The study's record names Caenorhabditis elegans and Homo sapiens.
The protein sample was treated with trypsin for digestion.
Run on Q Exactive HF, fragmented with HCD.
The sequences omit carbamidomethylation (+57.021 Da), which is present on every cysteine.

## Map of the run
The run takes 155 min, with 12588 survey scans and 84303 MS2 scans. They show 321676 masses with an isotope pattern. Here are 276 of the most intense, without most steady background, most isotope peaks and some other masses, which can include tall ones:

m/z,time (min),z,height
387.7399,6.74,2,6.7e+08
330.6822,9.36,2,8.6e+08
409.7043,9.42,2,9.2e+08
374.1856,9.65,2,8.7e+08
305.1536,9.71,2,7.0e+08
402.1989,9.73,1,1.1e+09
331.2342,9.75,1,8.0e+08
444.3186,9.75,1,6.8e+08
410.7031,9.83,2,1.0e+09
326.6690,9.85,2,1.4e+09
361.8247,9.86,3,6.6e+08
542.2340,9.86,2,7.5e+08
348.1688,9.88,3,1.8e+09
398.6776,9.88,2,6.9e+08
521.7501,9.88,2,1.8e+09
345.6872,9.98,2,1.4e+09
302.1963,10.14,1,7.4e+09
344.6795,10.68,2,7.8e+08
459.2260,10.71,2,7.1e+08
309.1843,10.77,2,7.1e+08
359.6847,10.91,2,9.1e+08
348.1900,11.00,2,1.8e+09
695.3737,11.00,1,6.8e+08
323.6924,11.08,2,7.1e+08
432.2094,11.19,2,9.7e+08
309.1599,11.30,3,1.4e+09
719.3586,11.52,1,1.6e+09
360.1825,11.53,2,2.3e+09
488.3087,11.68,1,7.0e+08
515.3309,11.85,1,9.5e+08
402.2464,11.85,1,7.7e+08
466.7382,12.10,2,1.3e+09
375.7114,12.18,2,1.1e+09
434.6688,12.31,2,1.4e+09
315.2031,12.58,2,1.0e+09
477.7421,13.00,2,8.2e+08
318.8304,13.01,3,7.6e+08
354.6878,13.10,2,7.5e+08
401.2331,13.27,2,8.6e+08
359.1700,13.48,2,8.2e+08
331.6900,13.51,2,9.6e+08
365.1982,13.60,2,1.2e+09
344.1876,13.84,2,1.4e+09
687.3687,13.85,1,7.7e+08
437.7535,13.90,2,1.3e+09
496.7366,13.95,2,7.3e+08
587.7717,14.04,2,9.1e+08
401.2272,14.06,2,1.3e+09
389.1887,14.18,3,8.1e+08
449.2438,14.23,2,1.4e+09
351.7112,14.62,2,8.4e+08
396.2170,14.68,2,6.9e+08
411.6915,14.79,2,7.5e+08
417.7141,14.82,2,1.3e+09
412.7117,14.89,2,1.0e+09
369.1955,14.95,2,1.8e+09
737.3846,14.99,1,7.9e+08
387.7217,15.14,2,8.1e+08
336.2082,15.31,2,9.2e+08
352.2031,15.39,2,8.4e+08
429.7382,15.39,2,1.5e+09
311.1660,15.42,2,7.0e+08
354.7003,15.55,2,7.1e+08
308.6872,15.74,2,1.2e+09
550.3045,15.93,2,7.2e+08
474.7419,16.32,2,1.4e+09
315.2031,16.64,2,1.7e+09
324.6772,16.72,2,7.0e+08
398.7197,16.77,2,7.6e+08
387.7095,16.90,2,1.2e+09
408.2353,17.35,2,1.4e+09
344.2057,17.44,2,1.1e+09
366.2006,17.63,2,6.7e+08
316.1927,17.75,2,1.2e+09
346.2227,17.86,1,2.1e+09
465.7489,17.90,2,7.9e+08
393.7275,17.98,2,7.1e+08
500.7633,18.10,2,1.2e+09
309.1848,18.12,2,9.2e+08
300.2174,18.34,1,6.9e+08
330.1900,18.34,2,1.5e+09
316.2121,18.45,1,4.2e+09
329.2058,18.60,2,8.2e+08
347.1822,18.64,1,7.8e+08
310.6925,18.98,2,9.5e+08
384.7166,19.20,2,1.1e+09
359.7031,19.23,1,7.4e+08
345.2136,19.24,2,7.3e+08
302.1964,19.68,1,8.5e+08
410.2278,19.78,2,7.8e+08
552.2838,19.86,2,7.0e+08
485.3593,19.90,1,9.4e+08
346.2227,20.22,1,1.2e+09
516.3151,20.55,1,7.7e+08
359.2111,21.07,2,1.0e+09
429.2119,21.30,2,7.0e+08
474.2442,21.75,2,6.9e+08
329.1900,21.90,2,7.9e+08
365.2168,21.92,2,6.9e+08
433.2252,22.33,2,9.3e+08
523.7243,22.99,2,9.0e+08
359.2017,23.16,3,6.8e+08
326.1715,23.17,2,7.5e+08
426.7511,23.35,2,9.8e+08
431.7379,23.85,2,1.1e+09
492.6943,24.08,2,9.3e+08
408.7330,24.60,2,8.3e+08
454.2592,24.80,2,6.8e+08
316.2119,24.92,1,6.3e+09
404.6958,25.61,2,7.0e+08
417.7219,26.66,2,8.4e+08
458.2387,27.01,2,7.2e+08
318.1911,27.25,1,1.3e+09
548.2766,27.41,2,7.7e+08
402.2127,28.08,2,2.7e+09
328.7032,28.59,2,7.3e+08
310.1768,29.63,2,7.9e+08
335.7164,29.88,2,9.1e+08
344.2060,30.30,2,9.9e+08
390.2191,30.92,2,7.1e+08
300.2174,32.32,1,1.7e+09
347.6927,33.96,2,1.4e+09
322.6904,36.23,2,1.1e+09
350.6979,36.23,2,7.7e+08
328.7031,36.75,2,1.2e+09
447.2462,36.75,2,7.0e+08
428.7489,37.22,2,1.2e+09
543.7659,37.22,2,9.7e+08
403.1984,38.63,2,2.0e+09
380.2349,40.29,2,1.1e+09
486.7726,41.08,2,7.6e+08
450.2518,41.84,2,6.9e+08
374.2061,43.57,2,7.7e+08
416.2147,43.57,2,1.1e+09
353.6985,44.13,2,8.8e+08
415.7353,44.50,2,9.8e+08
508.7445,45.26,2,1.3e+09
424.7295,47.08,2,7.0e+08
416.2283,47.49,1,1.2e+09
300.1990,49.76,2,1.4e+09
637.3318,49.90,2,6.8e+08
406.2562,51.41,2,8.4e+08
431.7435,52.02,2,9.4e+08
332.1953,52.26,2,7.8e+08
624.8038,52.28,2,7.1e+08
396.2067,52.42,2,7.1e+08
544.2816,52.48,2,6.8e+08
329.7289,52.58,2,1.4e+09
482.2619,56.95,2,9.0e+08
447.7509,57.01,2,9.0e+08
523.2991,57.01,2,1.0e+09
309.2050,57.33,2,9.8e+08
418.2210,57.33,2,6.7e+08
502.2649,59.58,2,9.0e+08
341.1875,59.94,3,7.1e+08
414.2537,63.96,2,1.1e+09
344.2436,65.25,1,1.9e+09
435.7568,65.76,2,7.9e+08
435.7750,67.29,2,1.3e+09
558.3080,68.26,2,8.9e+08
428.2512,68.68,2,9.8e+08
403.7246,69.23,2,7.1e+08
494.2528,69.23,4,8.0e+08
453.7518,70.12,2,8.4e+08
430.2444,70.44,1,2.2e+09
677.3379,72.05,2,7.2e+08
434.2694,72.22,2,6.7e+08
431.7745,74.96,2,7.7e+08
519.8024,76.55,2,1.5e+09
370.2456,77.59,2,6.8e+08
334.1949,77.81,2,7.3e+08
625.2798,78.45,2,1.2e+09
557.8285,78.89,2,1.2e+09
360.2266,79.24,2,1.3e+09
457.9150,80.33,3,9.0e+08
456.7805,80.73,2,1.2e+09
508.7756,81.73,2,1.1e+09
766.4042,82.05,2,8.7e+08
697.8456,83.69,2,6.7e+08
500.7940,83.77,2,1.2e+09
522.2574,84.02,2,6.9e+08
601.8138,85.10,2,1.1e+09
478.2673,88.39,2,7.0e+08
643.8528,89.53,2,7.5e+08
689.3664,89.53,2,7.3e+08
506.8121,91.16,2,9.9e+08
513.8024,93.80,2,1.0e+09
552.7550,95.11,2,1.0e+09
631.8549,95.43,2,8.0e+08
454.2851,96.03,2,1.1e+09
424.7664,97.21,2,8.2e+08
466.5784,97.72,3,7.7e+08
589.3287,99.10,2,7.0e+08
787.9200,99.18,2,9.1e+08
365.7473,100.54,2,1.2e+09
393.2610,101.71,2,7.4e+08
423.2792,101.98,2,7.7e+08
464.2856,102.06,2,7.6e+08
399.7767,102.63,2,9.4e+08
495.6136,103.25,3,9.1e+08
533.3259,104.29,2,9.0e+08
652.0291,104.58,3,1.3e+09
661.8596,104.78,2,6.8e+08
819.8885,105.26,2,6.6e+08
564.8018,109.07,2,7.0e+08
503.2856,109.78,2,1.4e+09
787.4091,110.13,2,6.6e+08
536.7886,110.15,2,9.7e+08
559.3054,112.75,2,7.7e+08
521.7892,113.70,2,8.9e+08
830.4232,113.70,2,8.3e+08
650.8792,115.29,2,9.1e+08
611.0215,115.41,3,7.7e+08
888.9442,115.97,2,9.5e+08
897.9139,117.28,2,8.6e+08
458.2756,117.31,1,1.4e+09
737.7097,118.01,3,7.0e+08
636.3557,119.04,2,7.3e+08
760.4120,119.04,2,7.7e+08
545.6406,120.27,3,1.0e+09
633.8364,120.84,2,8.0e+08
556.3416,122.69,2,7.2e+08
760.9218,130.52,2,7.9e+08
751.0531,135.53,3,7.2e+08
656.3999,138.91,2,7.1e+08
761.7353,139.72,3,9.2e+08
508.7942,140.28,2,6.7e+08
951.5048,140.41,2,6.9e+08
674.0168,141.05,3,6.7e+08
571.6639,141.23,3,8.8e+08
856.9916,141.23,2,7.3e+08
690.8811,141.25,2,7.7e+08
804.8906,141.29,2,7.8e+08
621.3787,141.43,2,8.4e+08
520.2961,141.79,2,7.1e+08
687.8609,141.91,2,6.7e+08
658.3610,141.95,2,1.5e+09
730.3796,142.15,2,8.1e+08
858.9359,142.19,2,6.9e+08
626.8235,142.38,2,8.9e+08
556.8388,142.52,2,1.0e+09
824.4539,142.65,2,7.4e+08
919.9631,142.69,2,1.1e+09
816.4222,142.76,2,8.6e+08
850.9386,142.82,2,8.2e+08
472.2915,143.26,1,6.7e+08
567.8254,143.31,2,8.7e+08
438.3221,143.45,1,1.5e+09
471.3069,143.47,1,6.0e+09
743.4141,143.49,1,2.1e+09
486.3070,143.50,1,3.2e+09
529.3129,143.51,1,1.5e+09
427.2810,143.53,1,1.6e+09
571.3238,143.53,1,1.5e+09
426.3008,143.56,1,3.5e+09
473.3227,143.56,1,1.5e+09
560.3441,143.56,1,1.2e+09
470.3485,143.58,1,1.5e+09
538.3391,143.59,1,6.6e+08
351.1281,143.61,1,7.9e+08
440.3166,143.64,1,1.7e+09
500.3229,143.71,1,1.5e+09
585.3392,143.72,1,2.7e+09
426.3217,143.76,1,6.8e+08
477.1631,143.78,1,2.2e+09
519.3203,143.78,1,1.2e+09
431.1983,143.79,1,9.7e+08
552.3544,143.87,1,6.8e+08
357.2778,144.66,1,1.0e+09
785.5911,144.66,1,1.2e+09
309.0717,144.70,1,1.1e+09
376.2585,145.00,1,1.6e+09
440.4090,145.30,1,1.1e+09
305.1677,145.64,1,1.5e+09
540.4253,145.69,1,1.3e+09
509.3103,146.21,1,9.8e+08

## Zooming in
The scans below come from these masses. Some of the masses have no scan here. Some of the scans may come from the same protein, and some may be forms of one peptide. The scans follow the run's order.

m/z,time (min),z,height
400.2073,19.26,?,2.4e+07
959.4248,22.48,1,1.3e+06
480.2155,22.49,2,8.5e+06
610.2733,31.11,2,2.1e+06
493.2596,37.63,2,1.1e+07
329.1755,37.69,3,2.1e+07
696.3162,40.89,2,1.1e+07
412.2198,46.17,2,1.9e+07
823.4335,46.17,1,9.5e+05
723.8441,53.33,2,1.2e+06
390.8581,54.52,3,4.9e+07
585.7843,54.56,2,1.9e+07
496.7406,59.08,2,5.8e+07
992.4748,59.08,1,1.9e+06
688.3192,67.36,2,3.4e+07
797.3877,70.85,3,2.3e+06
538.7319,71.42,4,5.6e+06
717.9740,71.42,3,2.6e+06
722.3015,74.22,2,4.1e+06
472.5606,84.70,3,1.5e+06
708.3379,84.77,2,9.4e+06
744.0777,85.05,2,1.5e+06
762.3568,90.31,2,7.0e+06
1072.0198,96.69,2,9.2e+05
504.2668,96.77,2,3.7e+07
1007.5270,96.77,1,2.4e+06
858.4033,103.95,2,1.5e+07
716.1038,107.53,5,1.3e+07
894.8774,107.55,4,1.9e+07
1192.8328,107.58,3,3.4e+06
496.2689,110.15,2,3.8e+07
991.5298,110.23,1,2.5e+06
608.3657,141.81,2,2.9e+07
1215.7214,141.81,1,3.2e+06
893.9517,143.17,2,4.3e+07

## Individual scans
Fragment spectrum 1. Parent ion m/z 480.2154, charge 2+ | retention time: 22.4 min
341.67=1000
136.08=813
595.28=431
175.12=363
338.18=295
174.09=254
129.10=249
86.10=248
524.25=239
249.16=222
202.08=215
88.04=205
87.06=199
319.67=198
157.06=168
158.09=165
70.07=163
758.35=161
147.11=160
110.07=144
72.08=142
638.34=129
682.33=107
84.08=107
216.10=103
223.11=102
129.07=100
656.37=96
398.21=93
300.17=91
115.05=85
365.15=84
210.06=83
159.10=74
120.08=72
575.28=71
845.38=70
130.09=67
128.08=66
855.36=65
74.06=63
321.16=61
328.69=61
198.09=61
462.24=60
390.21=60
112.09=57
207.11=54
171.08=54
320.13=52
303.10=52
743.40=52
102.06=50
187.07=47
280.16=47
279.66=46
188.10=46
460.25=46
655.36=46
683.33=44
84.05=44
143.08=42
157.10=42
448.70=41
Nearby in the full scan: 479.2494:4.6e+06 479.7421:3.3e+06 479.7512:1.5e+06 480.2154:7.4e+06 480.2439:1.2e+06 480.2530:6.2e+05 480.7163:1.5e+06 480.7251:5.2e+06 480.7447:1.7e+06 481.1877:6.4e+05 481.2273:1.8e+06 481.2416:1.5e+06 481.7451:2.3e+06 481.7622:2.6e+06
ID: NSYAGEYR - very strong
From: Basement membrane proteoglycan (unc-52, Q06561)
Annotated peaks:
175.12,y1
338.18,y2
524.25,y4
595.28,y5
758.35,y6
845.38,y7
202.08,b2
365.15,b3
158.09,y1-NH3
321.16,y2-NH3
87.06,a1
174.09,a2
84.05,immonium E-H2O
102.06,immonium E
112.09,immonium R-NH3
136.08,immonium Y

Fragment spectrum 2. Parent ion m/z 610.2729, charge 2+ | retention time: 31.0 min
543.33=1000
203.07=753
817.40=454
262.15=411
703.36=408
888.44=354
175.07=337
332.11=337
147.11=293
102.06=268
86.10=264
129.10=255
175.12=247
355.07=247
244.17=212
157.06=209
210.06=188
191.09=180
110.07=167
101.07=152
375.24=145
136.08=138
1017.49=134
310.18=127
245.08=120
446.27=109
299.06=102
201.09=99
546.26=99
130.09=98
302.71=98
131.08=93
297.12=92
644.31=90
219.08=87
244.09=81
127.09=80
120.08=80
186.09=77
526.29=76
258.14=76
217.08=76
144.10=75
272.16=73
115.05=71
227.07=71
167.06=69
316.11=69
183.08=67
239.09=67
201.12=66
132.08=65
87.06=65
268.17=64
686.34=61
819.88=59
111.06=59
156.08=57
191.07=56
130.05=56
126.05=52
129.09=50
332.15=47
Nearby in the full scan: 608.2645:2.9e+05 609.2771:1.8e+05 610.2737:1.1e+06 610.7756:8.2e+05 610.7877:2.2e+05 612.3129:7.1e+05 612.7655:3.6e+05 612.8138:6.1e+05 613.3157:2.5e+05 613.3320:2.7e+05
ID: SDEANCPAISR - very strong
From: Basement membrane proteoglycan (unc-52, Q06561)
Annotated peaks:
175.12,y1
262.15,y2
375.24,y3
446.27,y4
543.33,y5
272.16,y5 2+
703.36,y6
817.40,y7
888.44,y8
1017.49,y9
203.07,b2
332.11,b3
526.29,y5-NH3
175.07,a2
183.08,internal EA-H2O
186.09,internal AN
201.09,internal EA
201.12,internal IS
217.08,internal DE-CO
227.07,internal DE-H2O
245.08,internal DE
316.11,internal DEA
86.10,immonium L/I
87.06,immonium N
102.06,immonium E

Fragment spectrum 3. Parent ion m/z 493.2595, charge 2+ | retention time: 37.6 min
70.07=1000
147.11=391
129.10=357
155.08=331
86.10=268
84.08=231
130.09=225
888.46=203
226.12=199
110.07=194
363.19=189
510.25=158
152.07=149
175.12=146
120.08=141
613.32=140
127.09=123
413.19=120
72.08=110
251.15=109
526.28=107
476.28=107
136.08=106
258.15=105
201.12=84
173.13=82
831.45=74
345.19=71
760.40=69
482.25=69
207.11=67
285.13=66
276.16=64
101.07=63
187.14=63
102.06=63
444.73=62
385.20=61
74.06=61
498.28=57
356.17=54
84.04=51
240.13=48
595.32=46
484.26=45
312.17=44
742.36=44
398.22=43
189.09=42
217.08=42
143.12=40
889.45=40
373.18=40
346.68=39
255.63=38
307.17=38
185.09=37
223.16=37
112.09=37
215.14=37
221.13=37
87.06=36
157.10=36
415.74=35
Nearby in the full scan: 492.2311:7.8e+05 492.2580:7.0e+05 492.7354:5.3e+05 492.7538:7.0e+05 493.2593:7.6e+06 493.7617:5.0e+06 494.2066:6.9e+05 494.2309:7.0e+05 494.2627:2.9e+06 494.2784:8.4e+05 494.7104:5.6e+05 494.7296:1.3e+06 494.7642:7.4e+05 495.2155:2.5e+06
ID: PGAFHLSEK - very strong
From: Basement membrane proteoglycan (unc-52, Q06561)
Annotated peaks:
147.11,y1
276.16,y2
363.19,y3
476.28,y4
613.32,y5
307.17,y5 2+
760.40,y6
831.45,y7
888.46,y8
444.73,y8 2+
155.08,b2
226.12,b3
373.18,b4
510.25,b5
255.63,b5 2+
312.17,b6 2+
129.10,y1-H2O
130.09,y1-NH3
258.15,y2-H2O
595.32,y5-H2O
346.68,b7-H2O 2+
127.09,a2
345.19,a4
482.25,a5
484.26,precursor-H2O 2+
173.13,internal LS-CO
189.09,internal SE-CO
201.12,internal LS
217.08,internal SE
223.16,internal HL-CO
251.15,internal HL
285.13,internal FH
356.17,internal AFH
398.22,internal FHL
413.19,internal GAFH
70.07,immonium P
84.04,immonium E-H2O
84.08,immonium K-NH3
86.10,immonium L/I
102.06,immonium E
110.07,immonium H
120.08,immonium F

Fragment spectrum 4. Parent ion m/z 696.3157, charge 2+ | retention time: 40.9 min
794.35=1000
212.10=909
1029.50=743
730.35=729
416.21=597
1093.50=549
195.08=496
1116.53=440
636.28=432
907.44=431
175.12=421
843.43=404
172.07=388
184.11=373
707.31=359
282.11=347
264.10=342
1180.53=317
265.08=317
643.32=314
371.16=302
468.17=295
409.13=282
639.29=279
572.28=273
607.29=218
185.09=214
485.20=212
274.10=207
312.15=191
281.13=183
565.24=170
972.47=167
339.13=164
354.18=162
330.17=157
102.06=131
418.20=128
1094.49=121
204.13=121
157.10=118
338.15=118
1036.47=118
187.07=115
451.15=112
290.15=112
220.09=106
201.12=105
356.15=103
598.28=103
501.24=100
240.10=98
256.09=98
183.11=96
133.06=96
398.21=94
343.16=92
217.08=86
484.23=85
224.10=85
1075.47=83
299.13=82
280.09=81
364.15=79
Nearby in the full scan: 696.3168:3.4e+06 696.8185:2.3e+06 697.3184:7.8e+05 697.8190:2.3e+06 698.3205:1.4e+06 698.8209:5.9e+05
ID: NPSGELSAAM[+15.9949]QDR - very strong
From: NADH dehydrogenase [ubiquinone] 1 alpha subcomplex subunit 10, mitochondrial (nuo-4, Q21233)
Annotated peaks:
175.12,y1
290.15,y2
418.20,y3
565.24,y4
636.28,y5
707.31,y6
794.35,y7
907.44,y8
1036.47,y9
1093.50,y10
1180.53,y11
639.29,y12 2+
212.10,b2
299.13,b3
356.15,b4
485.20,b5
598.28,b6
501.24,y4-CH4SO
572.28,y5-CH4SO
643.32,y6-CH4SO
730.35,y7-CH4SO
843.43,y8-CH4SO
972.47,y9-CH4SO
1029.50,y10-CH4SO
1075.47,y10-H2O
1116.53,y11-CH4SO
607.29,y12-CH4SO 2+
195.08,b2-NH3
281.13,b3-H2O
282.11,b3-NH3
338.15,b4-H2O
339.13,b4-NH3
468.17,b5-NH3
184.11,a2
157.10,internal PS-CO
183.11,internal LS-H2O
185.09,internal PS
187.07,internal GE
201.12,internal LS
256.09,internal SGE-H2O
274.10,internal SGE
312.15,internal ELS-H2O
330.17,internal ELS
371.16,internal PSGE
102.06,immonium E

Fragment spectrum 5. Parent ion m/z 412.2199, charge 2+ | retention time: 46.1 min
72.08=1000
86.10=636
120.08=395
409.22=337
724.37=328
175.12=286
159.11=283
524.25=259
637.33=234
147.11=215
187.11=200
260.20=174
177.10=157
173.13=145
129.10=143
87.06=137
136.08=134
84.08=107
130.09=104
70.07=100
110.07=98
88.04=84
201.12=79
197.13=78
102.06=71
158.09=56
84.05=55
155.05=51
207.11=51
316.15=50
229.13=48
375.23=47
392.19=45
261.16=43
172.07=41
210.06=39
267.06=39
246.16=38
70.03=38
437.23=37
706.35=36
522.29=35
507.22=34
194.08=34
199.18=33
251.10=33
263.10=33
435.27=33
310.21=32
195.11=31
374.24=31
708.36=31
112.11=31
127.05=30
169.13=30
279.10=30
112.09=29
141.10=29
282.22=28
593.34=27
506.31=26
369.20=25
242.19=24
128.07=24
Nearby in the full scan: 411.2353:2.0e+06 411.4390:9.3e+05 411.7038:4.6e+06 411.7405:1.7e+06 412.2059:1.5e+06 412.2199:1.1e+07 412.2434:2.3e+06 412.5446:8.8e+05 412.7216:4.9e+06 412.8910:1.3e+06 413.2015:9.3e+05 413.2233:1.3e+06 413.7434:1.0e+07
ID: VSIDYAR - very strong
From: Basement membrane proteoglycan (unc-52, Q06561)
Annotated peaks:
175.12,y1
246.16,y2
409.22,y3
524.25,y4
637.33,y5
724.37,y6
187.11,b2
158.09,y1-NH3
229.13,y2-NH3
392.19,y3-NH3
507.22,y4-NH3
706.35,y6-H2O
159.11,a2
173.13,internal SI-CO
201.12,internal SI
251.10,internal DY-CO
279.10,internal DY
316.15,internal SID
72.08,immonium V
86.10,immonium L/I
88.04,immonium D
112.09,immonium R-NH3
136.08,immonium Y

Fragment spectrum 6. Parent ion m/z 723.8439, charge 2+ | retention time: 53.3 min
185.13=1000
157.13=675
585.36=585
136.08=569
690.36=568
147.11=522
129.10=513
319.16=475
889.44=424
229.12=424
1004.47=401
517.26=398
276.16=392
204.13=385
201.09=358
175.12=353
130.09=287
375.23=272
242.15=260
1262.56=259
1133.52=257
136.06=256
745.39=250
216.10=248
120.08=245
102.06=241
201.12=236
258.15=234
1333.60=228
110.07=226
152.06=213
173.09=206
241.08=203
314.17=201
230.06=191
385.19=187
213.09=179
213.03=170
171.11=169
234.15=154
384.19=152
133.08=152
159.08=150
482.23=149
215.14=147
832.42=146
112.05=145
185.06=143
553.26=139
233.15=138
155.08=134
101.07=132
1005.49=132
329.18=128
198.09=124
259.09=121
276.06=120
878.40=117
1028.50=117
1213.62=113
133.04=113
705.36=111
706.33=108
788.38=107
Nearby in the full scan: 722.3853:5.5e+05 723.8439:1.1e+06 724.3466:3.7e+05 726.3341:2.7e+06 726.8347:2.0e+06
ID: IAEEDGSCPIVEK - very strong
From: Beta-1,4-N-acetylgalactosaminyltransferase (CELE_W02B12.11, G5EGS9)
Annotated peaks:
147.11,y1
276.16,y2
375.23,y3
585.36,y5
745.39,y6
832.42,y7
889.44,y8
1004.47,y9
1133.52,y10
1262.56,y11
1333.60,y12
185.13,b2
314.17,b3
129.10,y1-H2O
130.09,y1-NH3
258.15,y2-H2O
157.13,a2
102.06,immonium E
133.04,immonium C(cam)

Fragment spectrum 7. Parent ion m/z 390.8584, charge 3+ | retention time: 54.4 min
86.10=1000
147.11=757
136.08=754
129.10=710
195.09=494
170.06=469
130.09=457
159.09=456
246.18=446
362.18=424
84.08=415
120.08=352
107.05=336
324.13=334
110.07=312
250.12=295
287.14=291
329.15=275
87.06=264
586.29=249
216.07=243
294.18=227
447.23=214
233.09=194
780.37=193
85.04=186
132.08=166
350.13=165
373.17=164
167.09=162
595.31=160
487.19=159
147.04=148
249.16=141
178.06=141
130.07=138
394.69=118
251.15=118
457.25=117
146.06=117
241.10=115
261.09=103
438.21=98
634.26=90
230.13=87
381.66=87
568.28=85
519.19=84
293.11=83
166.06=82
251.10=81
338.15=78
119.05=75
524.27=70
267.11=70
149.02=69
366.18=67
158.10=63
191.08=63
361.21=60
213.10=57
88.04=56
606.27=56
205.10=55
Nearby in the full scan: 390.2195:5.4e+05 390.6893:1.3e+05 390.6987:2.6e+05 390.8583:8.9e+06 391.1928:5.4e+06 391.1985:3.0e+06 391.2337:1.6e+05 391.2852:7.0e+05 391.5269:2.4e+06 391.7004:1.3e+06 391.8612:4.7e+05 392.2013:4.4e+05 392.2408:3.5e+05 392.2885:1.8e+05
ID: NYIGHEYFK - very strong
From: NADH dehydrogenase [ubiquinone] 1 alpha subcomplex subunit 10, mitochondrial (nuo-4, Q21233)
Annotated peaks:
147.11,y1
294.18,y2
457.25,y3
586.29,y4
362.18,y5 2+
780.37,y6
447.23,y7 2+
129.10,y1-H2O
130.09,y1-NH3
568.28,y4-H2O
261.09,b2-NH3
87.06,a1
250.12,a2
167.09,internal GH-CO
195.09,internal GH
267.11,internal HE
293.11,internal EY
324.13,internal GHE
487.19,internal GHEY
84.08,immonium K-NH3
86.10,immonium L/I
110.07,immonium H
120.08,immonium F
136.08,immonium Y

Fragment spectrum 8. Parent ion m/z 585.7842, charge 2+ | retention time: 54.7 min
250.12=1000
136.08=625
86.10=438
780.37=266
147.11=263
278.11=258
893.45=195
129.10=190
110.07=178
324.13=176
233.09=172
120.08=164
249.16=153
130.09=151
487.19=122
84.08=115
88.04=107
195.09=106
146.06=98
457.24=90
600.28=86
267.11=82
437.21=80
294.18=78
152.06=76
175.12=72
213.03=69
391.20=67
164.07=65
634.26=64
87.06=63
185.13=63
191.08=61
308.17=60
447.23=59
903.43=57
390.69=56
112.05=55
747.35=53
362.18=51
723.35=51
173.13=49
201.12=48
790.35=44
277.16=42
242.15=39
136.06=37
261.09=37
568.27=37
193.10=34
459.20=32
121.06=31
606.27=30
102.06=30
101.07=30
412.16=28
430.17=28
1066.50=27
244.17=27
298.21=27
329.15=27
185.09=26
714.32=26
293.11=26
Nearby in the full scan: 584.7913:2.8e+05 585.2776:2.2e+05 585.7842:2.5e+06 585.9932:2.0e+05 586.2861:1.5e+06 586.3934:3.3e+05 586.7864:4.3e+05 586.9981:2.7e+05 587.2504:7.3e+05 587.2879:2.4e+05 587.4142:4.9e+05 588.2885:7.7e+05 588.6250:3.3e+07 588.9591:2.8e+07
Same neutral mass as scan 7, in a different charge state and at about the same time. The peaks in common include scan 7's y1, y2, y3, y5 2+, y6 and y7 2+.
ID: NYIGHEYFK - very strong
From: NADH dehydrogenase [ubiquinone] 1 alpha subcomplex subunit 10, mitochondrial (nuo-4, Q21233)
Annotated peaks:
147.11,y1
294.18,y2
457.24,y3
723.35,y5
362.18,y5 2+
780.37,y6
390.69,y6 2+
893.45,y7
447.23,y7 2+
278.11,b2
391.20,b3
714.32,b6
129.10,y1-H2O
130.09,y1-NH3
277.16,y2-NH3
568.27,y4-H2O
261.09,b2-NH3
87.06,a1
250.12,a2
195.09,internal GH
267.11,internal HE
293.11,internal EY
308.17,internal IGH
324.13,internal GHE
412.16,internal HEY-H2O
430.17,internal HEY
437.21,internal IGHE
487.19,internal GHEY
84.08,immonium K-NH3
86.10,immonium L/I
102.06,immonium E
110.07,immonium H
120.08,immonium F
136.08,immonium Y

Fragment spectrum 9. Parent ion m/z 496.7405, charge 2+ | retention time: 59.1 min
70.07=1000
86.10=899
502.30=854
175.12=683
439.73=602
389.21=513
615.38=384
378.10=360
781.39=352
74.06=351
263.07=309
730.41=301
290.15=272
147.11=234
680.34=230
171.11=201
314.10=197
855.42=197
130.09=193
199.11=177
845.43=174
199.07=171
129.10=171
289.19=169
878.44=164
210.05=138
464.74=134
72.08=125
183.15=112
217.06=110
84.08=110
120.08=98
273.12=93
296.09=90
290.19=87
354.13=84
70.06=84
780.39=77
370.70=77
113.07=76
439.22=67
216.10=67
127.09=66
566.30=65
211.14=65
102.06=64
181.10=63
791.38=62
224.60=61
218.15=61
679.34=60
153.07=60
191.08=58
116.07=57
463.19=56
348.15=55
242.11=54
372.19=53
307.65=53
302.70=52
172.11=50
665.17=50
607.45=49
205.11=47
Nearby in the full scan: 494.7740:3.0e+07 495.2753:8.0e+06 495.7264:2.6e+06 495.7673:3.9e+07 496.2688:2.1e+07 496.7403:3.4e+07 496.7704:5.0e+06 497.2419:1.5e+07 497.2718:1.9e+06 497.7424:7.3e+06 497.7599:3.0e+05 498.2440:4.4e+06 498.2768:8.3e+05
ID: M[+15.9949]DDILVDR - very strong
From: NADH dehydrogenase [ubiquinone] 1 alpha subcomplex subunit 10, mitochondrial (nuo-4, Q21233)
Annotated peaks:
175.12,y1
290.15,y2
389.21,y3
502.30,y4
615.38,y5
730.41,y6
845.43,y7
263.07,b2
378.10,b3
273.12,y2-NH3
372.19,y3-NH3
199.07,b2-CH4SO
314.10,b3-CH4SO
464.74,precursor-CH4SO 2+
72.08,immonium V
86.10,immonium L/I

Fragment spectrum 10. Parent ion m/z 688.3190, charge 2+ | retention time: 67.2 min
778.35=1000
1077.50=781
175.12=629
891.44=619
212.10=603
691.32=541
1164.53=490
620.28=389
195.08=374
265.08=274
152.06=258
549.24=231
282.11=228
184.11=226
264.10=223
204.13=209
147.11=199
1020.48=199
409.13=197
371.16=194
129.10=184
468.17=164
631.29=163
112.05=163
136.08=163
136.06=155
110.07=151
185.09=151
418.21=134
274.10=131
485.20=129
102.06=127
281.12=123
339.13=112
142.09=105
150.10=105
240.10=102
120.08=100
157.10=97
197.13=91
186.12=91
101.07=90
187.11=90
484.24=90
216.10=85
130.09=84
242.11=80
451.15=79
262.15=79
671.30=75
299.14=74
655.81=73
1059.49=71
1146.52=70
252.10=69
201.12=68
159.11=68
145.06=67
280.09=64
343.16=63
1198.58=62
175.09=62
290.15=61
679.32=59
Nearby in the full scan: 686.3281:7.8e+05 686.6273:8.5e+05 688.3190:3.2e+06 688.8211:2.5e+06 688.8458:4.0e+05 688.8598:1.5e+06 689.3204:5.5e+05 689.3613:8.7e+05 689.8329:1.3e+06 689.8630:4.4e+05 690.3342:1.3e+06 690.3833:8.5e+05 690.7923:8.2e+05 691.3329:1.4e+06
Relative to scan 4, the neutral mass is about 15.99 Da lighter. The peaks in common include scan 4's b2, b3, b5, y1, y2 and y3. Shifted by that mass: scan 4's y4 to 549.24, y5 to 620.28, y6 to 691.32, y7 to 778.35, y8 to 891.44.
ID: NPSGELSAAMQDR - very strong
From: NADH dehydrogenase [ubiquinone] 1 alpha subcomplex subunit 10, mitochondrial (nuo-4, Q21233)
Annotated peaks:
175.12,y1
290.15,y2
418.21,y3
549.24,y4
620.28,y5
691.32,y6
778.35,y7
891.44,y8
1020.48,y9
1077.50,y10
1164.53,y11
631.29,y12 2+
212.10,b2
299.14,b3
485.20,b5
1059.49,y10-H2O
1146.52,y11-H2O
195.08,b2-NH3
281.12,b3-H2O
282.11,b3-NH3
339.13,b4-NH3
468.17,b5-NH3
184.11,a2
679.32,precursor-H2O 2+
145.06,internal SG
157.10,internal PS-CO
185.09,internal PS
201.12,internal LS
242.11,internal PSG
274.10,internal SGE
371.16,internal PSGE
101.07,immonium Q
102.06,immonium E

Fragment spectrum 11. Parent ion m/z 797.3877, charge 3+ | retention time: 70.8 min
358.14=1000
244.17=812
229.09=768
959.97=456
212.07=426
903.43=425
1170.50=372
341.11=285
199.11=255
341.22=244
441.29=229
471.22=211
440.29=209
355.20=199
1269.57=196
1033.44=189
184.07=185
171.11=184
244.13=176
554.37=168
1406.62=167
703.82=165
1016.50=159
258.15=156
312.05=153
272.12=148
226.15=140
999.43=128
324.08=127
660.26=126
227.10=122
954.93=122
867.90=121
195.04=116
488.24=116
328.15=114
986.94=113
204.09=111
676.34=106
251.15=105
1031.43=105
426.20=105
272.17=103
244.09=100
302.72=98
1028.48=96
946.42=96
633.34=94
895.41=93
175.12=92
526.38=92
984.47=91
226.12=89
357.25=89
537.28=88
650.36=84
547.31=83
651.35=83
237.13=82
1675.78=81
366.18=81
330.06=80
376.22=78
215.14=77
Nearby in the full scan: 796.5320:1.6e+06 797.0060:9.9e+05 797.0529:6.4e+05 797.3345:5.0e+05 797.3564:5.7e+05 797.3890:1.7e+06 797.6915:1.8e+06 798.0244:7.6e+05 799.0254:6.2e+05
ID: NNEIIASAAVHVHSSANADDEPK at M+1 - very strong
From: Basement membrane proteoglycan (unc-52, Q06561)
Annotated peaks:
244.17,y2
488.24,y4
946.42,y9
1033.44,y10
1170.50,y11
1269.57,y12
1406.62,y13
703.82,y13 2+
867.90,y17 2+
903.43,y18 2+
959.97,y19 2+
1016.50,y20 2+
229.09,b2
358.14,b3
471.22,b4
226.15,y2-H2O
355.20,y3-H2O
212.07,b2-NH3
341.11,b3-NH3
171.11,internal AV
199.11,internal EP-CO
227.10,internal EP
237.13,internal VH
244.09,internal NE

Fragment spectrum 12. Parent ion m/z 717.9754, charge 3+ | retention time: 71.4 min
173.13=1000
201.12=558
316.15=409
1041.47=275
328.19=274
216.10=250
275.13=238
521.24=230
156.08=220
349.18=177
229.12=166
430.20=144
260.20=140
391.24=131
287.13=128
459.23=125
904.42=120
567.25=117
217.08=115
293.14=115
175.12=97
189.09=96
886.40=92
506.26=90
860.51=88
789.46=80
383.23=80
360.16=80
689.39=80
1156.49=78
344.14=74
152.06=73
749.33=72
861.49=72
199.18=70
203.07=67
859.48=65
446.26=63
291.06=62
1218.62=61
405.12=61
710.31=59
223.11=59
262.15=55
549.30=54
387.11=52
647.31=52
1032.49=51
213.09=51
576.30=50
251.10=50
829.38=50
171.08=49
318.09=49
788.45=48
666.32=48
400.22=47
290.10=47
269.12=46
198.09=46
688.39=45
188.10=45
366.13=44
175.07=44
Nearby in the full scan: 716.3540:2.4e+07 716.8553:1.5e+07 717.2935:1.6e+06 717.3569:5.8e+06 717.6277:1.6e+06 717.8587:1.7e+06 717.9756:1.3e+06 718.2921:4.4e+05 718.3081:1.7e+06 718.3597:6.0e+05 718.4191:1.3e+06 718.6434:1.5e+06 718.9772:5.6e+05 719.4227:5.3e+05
ID: SLDLDSDSYDPDYVHHHH - very strong
From: NADH dehydrogenase [ubiquinone] 1 alpha subcomplex subunit 10, mitochondrial (nuo-4, Q21233)
Annotated peaks:
156.08,y1
293.14,y2
430.20,y3
567.25,y4
666.32,y5
829.38,y6
1041.47,y8
521.24,y8 2+
1156.49,y9
201.12,b2
316.15,b3
275.13,y2-H2O
173.13,a2
175.07,internal DS-CO
203.07,internal DS
213.09,internal DP
223.11,internal SY-CO
229.12,internal LD
251.10,internal SY
290.10,internal SDS
318.09,internal DSD
344.14,internal DLD
366.13,internal DSY
405.12,internal DSDS

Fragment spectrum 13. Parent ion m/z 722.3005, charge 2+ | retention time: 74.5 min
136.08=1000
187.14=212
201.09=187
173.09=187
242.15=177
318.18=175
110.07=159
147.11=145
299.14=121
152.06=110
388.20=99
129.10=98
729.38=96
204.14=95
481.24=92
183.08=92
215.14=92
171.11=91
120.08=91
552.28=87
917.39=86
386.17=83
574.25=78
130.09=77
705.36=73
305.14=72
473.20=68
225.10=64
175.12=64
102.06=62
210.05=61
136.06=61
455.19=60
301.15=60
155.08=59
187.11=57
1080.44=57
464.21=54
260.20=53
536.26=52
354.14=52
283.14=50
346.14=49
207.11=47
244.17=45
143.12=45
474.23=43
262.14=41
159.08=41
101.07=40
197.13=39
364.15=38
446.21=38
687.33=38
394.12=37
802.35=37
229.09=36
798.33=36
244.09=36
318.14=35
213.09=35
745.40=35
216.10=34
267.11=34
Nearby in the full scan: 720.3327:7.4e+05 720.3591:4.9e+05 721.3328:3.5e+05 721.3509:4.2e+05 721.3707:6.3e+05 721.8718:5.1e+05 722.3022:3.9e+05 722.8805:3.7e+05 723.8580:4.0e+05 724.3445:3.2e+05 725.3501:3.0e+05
ID: EAYYDDLTSHET - very strong
From: NADH dehydrogenase [ubiquinone] 1 alpha subcomplex subunit 10, mitochondrial (nuo-4, Q21233)
Annotated peaks:
386.17,y3
473.20,y4
574.25,y5
687.33,y6
802.35,y7
917.39,y8
1080.44,y9
201.09,b2
364.15,b3
455.19,y4-H2O
183.08,b2-H2O
346.14,b3-H2O
102.06,a1
173.09,a2
187.14,internal LT-CO
197.13,internal LT-H2O
215.14,internal LT
225.10,internal SH
267.11,internal HE
354.14,internal SHE
394.12,internal YDD
110.07,immonium H
136.08,immonium Y

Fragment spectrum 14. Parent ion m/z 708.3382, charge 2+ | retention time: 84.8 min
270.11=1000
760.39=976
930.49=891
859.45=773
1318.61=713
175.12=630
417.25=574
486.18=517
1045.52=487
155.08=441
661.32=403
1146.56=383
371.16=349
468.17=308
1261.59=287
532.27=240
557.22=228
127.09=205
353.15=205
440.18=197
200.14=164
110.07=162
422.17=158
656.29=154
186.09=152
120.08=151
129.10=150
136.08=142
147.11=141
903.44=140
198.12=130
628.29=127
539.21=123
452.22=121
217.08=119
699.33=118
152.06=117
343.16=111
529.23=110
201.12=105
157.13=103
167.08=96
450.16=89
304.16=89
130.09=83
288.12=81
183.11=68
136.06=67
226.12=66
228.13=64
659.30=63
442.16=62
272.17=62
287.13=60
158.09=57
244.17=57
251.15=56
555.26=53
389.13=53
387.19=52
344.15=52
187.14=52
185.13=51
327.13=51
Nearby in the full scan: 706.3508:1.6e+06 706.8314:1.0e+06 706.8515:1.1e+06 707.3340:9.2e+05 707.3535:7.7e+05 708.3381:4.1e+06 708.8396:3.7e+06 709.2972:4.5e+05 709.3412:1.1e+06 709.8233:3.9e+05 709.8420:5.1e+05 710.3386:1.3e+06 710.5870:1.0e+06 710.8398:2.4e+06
ID: PGDTDAVVEDIER - very strong
From: NADH dehydrogenase [ubiquinone] 1 alpha subcomplex subunit 10, mitochondrial (nuo-4, Q21233)
Annotated peaks:
175.12,y1
304.16,y2
417.25,y3
532.27,y4
661.32,y5
760.39,y6
859.45,y7
930.49,y8
1045.52,y9
1146.56,y10
1261.59,y11
1318.61,y12
155.08,b2
270.11,b3
371.16,b4
486.18,b5
557.22,b6
656.29,b7
158.09,y1-NH3
287.13,y2-NH3
353.15,b4-H2O
468.17,b5-H2O
539.21,b6-H2O
127.09,a2
343.16,a4
529.23,a6
628.29,a7
699.33,precursor-H2O 2+
217.08,internal DT
288.12,internal TDA
344.15,internal VED
387.19,internal TDAV
389.13,internal GDTD

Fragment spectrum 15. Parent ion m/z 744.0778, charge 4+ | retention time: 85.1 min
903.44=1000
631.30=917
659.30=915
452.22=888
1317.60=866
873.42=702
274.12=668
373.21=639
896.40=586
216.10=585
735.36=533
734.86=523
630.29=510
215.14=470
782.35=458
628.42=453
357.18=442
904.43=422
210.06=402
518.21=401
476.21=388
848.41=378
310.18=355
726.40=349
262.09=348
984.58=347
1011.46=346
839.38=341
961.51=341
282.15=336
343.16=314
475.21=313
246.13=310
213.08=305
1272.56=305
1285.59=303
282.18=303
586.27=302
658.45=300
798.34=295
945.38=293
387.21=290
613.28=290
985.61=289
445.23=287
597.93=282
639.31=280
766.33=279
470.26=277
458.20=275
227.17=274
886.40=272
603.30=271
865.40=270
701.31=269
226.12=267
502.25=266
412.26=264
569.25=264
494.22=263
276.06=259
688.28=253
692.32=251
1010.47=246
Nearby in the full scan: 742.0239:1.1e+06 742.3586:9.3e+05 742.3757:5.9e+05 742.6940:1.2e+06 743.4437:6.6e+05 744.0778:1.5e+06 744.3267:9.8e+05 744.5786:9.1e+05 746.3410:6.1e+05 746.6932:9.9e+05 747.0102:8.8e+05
ID: TSFGTPTTEN[+0.9840]GSPVM[+15.9949]MPDMTPHHEPEK at M+1 - strong
From: Lipoprotein (C01G6.3, Q17572)
Annotated peaks:
373.21,y3
502.25,y4
639.31,y5
873.42,y7
1317.60,y11
659.30,y11 2+
798.34,y13 2+
896.40,y15 2+
597.93,y15 3+
494.22,b5
692.32,b7
476.21,b5-H2O
357.18,internal GTPT
475.21,internal PVM[+15.9949]M

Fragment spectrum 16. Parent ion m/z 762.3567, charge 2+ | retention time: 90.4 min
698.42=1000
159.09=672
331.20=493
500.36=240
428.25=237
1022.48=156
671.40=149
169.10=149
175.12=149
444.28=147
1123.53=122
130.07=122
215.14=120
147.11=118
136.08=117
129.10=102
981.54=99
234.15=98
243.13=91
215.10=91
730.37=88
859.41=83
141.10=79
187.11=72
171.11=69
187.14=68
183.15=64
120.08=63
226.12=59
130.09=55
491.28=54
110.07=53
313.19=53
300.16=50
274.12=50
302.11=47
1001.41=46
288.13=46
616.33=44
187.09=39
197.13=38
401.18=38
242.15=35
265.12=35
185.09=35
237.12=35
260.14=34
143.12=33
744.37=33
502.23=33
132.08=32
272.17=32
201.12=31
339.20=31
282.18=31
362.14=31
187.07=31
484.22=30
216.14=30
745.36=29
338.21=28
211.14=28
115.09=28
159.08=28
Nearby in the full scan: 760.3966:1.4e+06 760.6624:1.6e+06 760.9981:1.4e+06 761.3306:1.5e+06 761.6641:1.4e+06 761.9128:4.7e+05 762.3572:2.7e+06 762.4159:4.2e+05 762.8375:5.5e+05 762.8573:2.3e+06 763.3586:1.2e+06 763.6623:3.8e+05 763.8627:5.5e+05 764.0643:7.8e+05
ID: VDWTYENGDLPSK - very strong
From: Basement membrane proteoglycan (unc-52, Q06561)
Annotated peaks:
147.11,y1
234.15,y2
331.20,y3
444.28,y4
616.33,y6
730.37,y7
859.41,y8
1022.48,y9
1123.53,y10
215.10,b2
401.18,b3
502.23,b4
129.10,y1-H2O
130.09,y1-NH3
216.14,y2-H2O
313.19,y3-H2O
300.16,y6-NH3 2+
484.22,b4-H2O
187.11,a2
183.15,internal LP-CO
185.09,internal PS
211.14,internal LP
237.12,internal TY-CO
260.14,internal WT-CO
265.12,internal TY
274.12,internal DW-CO
288.13,internal WT
302.11,internal DW
136.08,immonium Y
159.09,immonium W

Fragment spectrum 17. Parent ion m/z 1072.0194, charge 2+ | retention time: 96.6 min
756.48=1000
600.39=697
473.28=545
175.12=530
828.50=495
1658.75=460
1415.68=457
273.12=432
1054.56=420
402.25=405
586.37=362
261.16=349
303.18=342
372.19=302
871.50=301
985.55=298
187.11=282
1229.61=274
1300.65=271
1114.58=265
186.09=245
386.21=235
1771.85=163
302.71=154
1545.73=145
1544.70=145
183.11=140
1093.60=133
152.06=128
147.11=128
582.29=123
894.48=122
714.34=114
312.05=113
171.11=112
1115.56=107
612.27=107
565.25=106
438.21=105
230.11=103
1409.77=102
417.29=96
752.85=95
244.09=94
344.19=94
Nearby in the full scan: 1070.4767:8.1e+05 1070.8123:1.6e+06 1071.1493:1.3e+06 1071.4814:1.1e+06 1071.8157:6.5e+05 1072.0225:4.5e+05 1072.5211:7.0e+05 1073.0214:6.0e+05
ID: VSGQLNEDADENN[+0.9840]GLLAVQR - very strong
From: Basement membrane proteoglycan (unc-52, Q06561)
Annotated peaks:
175.12,y1
303.18,y2
402.25,y3
473.28,y4
586.37,y5
756.48,y7
871.50,y8
985.55,y9
1114.58,y10
1229.61,y11
1300.65,y12
1415.68,y13
1658.75,y15
1771.85,y16
187.11,b2
372.19,b4
582.29,b6-NH3
344.19,a4
171.11,internal GL
186.09,internal GQ
244.09,internal NE
273.12,internal SGQ
386.21,internal SGQL

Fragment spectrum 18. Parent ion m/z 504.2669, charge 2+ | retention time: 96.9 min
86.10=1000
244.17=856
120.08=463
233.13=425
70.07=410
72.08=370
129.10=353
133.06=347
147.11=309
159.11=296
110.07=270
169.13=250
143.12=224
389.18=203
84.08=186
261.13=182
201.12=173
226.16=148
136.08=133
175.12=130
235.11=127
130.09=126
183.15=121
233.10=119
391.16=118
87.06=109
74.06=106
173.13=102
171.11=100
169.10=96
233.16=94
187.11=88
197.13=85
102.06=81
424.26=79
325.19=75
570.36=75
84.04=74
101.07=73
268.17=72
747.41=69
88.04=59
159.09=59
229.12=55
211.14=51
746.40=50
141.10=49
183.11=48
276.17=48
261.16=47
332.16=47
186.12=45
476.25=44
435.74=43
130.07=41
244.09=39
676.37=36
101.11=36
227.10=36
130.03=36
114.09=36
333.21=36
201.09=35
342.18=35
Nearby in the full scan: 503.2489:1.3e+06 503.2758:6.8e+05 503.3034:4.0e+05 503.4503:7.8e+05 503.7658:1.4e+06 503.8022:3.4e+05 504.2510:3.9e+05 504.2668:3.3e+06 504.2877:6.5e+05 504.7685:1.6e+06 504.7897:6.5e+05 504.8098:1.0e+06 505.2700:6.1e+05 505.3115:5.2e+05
ID: M[+15.9949]LAFDGIPK - very strong
From: NADH dehydrogenase [ubiquinone] 1 alpha subcomplex subunit 10, mitochondrial (nuo-4, Q21233)
Annotated peaks:
147.11,y1
244.17,y2
676.37,y6
747.41,y7
261.13,b2
332.16,b3
129.10,y1-H2O
130.09,y1-NH3
226.16,y2-H2O
197.13,b2-CH4SO
268.17,b3-CH4SO
233.13,a2
143.12,internal GI-CO
171.11,internal GI
183.15,internal IP-CO
211.14,internal IP
391.16,internal AFDG
70.07,immonium P
84.08,immonium K-NH3
86.10,immonium L/I
88.04,immonium D
101.11,immonium K
120.08,immonium F

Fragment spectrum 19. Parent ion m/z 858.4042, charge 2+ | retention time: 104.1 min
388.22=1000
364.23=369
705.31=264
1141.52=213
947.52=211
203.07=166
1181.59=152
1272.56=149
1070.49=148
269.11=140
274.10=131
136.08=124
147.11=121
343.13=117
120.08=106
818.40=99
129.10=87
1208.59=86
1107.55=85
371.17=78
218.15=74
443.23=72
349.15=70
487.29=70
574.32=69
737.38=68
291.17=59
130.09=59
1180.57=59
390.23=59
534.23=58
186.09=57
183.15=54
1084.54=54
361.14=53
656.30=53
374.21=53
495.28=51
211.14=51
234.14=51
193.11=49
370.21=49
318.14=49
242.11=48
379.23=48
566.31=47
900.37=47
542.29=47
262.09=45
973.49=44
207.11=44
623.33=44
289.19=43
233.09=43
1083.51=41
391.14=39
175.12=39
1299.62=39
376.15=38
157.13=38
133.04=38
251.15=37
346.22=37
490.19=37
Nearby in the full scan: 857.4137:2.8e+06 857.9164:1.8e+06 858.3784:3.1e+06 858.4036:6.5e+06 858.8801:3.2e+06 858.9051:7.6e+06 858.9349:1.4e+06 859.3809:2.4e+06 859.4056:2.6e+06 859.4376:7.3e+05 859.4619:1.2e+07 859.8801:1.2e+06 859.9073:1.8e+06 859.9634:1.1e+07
ID: SDASFTCPIYSVPGSK - very strong
From: Basement membrane proteoglycan (unc-52, Q06561)
Annotated peaks:
147.11,y1
234.14,y2
291.17,y3
388.22,y4
487.29,y5
574.32,y6
737.38,y7
947.52,y9
1107.55,y10
1208.59,y11
203.07,b2
274.10,b3
361.14,b4
129.10,y1-H2O
130.09,y1-NH3
370.21,y4-H2O
343.13,b4-H2O
490.19,b5-H2O
183.15,internal PI-CO
211.14,internal PI
242.11,internal PGS
262.09,internal TC
371.17,internal CPI
374.21,internal PIY
120.08,immonium F
133.04,immonium C(cam)
136.08,immonium Y

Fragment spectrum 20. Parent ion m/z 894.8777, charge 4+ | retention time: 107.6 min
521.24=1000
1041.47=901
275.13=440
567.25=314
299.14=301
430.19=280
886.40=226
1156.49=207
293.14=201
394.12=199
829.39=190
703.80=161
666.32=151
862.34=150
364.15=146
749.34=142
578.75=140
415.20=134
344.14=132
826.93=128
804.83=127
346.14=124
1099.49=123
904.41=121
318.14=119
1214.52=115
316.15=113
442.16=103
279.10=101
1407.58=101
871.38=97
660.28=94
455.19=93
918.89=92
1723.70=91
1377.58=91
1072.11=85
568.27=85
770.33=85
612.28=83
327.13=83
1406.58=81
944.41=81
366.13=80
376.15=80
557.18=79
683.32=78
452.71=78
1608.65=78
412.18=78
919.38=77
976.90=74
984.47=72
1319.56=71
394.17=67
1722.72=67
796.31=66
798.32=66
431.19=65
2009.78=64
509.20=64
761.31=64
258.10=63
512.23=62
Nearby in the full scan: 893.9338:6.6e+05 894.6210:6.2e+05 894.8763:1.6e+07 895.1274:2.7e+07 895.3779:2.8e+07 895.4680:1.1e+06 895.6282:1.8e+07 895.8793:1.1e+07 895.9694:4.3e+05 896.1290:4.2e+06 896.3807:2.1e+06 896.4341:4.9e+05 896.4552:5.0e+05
Against scan 12, the neutral mass is about 1424.58 Da heavier. Recurring here: that scan's y2, y3, y4, y5, y6, y8, y8 2+ and y9.
ID: EAYYDDLTSHETSLDLDSDSYDPDYVHHHH - very strong
From: NADH dehydrogenase [ubiquinone] 1 alpha subcomplex subunit 10, mitochondrial (nuo-4, Q21233)
Annotated peaks:
293.14,y2
430.19,y3
567.25,y4
666.32,y5
829.39,y6
415.20,y6 2+
944.41,y7
1041.47,y8
521.24,y8 2+
1156.49,y9
578.75,y9 2+
1319.56,y10
660.28,y10 2+
1406.58,y11
703.80,y11 2+
761.31,y12 2+
1608.65,y13
804.83,y13 2+
862.34,y14 2+
918.89,y15 2+
364.15,b3
275.13,y2-H2O
412.18,y3-H2O
512.23,y8-H2O 2+
346.14,b3-H2O
509.20,b4-H2O
1722.72,b15-H2O
279.10,internal YD
299.14,internal YY-CO
316.15,internal SLD
327.13,internal YY
344.14,internal DDL
366.13,internal DSY
376.15,internal YDP
394.12,internal YDD
442.16,internal YYD
455.19,internal TSHE
612.28,internal PDYVH
749.34,internal PDYVHH
1407.58,y11 M+1

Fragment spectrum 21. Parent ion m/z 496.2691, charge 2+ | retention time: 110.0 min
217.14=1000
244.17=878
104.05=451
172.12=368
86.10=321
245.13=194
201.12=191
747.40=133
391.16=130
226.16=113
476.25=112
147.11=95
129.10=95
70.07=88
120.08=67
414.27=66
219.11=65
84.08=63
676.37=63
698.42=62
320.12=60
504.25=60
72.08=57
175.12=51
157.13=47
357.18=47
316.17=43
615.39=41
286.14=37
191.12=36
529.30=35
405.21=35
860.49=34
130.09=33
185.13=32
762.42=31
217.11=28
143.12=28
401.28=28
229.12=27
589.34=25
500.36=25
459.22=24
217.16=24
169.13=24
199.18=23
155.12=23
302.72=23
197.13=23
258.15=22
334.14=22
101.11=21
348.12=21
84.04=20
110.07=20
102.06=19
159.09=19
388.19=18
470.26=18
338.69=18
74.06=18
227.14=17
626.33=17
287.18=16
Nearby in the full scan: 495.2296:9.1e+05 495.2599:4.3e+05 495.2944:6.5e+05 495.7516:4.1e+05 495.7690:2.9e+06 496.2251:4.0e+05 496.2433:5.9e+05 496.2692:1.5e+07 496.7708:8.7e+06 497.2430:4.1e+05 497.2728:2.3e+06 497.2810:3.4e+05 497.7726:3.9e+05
Against scan 18, this peptide measures about 16.00 Da lighter. Recurring here: that scan's y1, y2, y6 and y7. Shifted by that mass: that scan's b2 to 245.13, b3 to 316.17.
ID: MLAFDGIPK - very strong
From: NADH dehydrogenase [ubiquinone] 1 alpha subcomplex subunit 10, mitochondrial (nuo-4, Q21233)
Annotated peaks:
147.11,y1
244.17,y2
414.27,y4
529.30,y5
676.37,y6
338.69,y6 2+
747.40,y7
860.49,y8
245.13,b2
316.17,b3
129.10,y1-H2O
130.09,y1-NH3
226.16,y2-H2O
227.14,y2-NH3
217.14,a2
157.13,internal LA-CO
185.13,internal LA
191.12,internal AF-CO
219.11,internal AF
286.14,internal DGI
320.12,internal FDG
334.14,internal AFD
391.16,internal AFDG
70.07,immonium P
84.08,immonium K-NH3
86.10,immonium L/I
101.11,immonium K
104.05,immonium M
120.08,immonium F

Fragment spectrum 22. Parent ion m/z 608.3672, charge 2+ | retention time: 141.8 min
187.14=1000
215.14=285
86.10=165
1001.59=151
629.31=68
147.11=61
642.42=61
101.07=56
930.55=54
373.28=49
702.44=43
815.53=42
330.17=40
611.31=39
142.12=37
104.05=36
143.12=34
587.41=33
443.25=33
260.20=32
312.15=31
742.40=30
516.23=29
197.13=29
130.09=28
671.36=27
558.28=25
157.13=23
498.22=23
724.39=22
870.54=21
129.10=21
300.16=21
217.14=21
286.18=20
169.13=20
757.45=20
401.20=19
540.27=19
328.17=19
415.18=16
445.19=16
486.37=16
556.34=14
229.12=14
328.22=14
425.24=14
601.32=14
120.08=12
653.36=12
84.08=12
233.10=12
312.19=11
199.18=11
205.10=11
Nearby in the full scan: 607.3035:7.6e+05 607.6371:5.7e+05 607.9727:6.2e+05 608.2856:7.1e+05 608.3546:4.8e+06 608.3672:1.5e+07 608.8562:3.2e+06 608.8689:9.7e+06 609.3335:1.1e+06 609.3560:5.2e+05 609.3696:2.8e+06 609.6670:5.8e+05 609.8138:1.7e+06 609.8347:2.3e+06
ID: TLADLDTLLIK - very strong
From: Basement membrane proteoglycan (unc-52, Q06561)
Annotated peaks:
147.11,y1
260.20,y2
373.28,y3
486.37,y4
587.41,y5
702.44,y6
815.53,y7
930.55,y8
1001.59,y9
215.14,b2
286.18,b3
401.20,b4
629.31,b6
129.10,y1-H2O
130.09,y1-NH3
197.13,b2-H2O
611.31,b6-H2O
187.14,a2
601.32,a6
229.12,internal DL
300.16,internal LAD
312.15,internal LDT-H2O
328.22,internal TLL
330.17,internal LDT
415.18,internal ADLD
443.25,internal LDTL
445.19,internal DLDT
84.08,immonium K-NH3
86.10,immonium L/I

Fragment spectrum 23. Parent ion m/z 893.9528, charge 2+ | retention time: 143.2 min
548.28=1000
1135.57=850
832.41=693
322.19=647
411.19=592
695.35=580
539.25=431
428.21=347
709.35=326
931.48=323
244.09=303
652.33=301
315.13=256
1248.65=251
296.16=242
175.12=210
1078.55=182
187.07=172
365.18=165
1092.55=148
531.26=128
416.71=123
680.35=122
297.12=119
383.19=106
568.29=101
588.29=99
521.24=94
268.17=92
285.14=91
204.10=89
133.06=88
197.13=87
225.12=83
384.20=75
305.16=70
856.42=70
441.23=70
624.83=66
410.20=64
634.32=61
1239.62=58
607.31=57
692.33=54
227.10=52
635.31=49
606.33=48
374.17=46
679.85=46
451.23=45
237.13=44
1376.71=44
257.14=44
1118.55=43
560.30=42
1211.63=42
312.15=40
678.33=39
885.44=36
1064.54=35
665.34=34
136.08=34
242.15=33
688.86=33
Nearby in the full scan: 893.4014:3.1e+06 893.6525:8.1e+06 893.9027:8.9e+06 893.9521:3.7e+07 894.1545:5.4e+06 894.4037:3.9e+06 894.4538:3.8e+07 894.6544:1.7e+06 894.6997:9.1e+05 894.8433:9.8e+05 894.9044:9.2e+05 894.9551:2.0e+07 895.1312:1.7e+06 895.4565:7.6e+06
ID: [-17.0265]-QLADQLGFVHFPEFR - very strong
From: NADH dehydrogenase [ubiquinone] 1 alpha subcomplex subunit 10, mitochondrial (nuo-4, Q21233)
Annotated peaks:
175.12,y1
322.19,y2
451.23,y3
548.28,y4
695.35,y5
832.41,y6
931.48,y7
1078.55,y8
1135.57,y9
568.29,y9 2+
1248.65,y10
624.83,y10 2+
1376.71,y11
688.86,y11 2+
225.12,b2
296.16,b3
411.19,b4
539.25,b5
652.33,b6
709.35,b7
856.42,b8
1092.55,b10
1239.62,b11
305.16,y2-NH3
531.26,y4-NH3
678.33,y5-NH3
1118.55,y9-NH3
679.85,y11-H2O 2+
680.35,y11-NH3 2+
521.24,b5-H2O
634.32,b6-H2O
635.31,b6-NH3
692.33,b7-NH3
197.13,a2
268.17,a3
383.19,a4
1211.63,a11
885.44,precursor-NH3 2+
187.07,internal AD
227.10,internal PE
237.13,internal VH
242.15,internal QL
244.09,internal DQ
257.14,internal HF-CO
285.14,internal HF
315.13,internal ADQ
374.17,internal FPE
384.20,internal FVH
428.21,internal LADQ
441.23,internal GFVH

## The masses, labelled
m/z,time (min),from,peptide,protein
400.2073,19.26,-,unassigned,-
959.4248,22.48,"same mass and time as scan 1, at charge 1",NSYAGEYR,unc-52
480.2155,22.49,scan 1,NSYAGEYR,unc-52
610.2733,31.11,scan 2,SDEANCPAISR,unc-52
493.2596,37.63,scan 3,PGAFHLSEK,unc-52
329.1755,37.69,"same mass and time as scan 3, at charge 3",PGAFHLSEK,unc-52
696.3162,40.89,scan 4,NPSGELSAAM[+15.9949]QDR,nuo-4
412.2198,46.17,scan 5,VSIDYAR,unc-52
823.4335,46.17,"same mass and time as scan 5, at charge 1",VSIDYAR,unc-52
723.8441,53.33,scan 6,IAEEDGSCPIVEK,"Beta-1,4-N-acetylgalactosaminyltransferase (G5EGS9)"
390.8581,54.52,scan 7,NYIGHEYFK,nuo-4
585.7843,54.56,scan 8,NYIGHEYFK,nuo-4
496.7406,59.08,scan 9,M[+15.9949]DDILVDR,nuo-4
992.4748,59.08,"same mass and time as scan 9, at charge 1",M[+15.9949]DDILVDR,nuo-4
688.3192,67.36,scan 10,NPSGELSAAMQDR,nuo-4
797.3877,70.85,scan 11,NNEIIASAAVHVHSSANADDEPK at M+1,unc-52
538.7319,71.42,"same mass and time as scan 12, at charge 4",SLDLDSDSYDPDYVHHHH,nuo-4
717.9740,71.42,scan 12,SLDLDSDSYDPDYVHHHH,nuo-4
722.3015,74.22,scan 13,EAYYDDLTSHET,nuo-4
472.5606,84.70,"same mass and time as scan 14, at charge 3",PGDTDAVVEDIER,nuo-4
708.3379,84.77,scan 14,PGDTDAVVEDIER,nuo-4
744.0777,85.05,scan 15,TSFGTPTTEN[+0.9840]GSPVM[+15.9949]MPDMTPHHEPEK at M+1,C01G6.3
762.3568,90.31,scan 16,VDWTYENGDLPSK,unc-52
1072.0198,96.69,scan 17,VSGQLNEDADENN[+0.9840]GLLAVQR,unc-52
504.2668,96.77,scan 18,M[+15.9949]LAFDGIPK,nuo-4
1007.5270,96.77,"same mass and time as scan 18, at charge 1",M[+15.9949]LAFDGIPK,nuo-4
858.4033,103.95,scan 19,SDASFTCPIYSVPGSK,unc-52
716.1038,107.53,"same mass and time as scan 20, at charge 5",EAYYDDLTSHETSLDLDSDSYDPDYVHHHH,nuo-4
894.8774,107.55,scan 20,EAYYDDLTSHETSLDLDSDSYDPDYVHHHH,nuo-4
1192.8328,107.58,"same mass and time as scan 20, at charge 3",EAYYDDLTSHETSLDLDSDSYDPDYVHHHH,nuo-4
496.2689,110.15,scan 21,MLAFDGIPK,nuo-4
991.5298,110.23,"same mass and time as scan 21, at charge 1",MLAFDGIPK,nuo-4
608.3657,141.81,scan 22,TLADLDTLLIK,unc-52
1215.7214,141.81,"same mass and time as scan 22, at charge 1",TLADLDTLLIK,unc-52
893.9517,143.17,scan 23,[-17.0265]-QLADQLGFVHFPEFR,nuo-4

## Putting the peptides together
- Scans 1, 2, 3, 5, 11, 16, 17, 19 and 22: 9 peptides of Basement membrane proteoglycan (unc-52, Q06561). These scans cover residues 178-188, 416-424, 740-746, 877-887, 1633-1652, 2139-2146, 2152-2174 and 2278-2306 of its 3375 residues.
- Scans 4, 7, 8, 9, 10, 12, 13, 14, 18, 20, 21 and 23: 9 peptides of NADH dehydrogenase [ubiquinone] 1 alpha subcomplex subunit 10, mitochondrial (nuo-4, Q21233). These scans cover residues 91-113, 140-152, 195-203, 282-294, 335-343 and 407-436 of its 436 residues.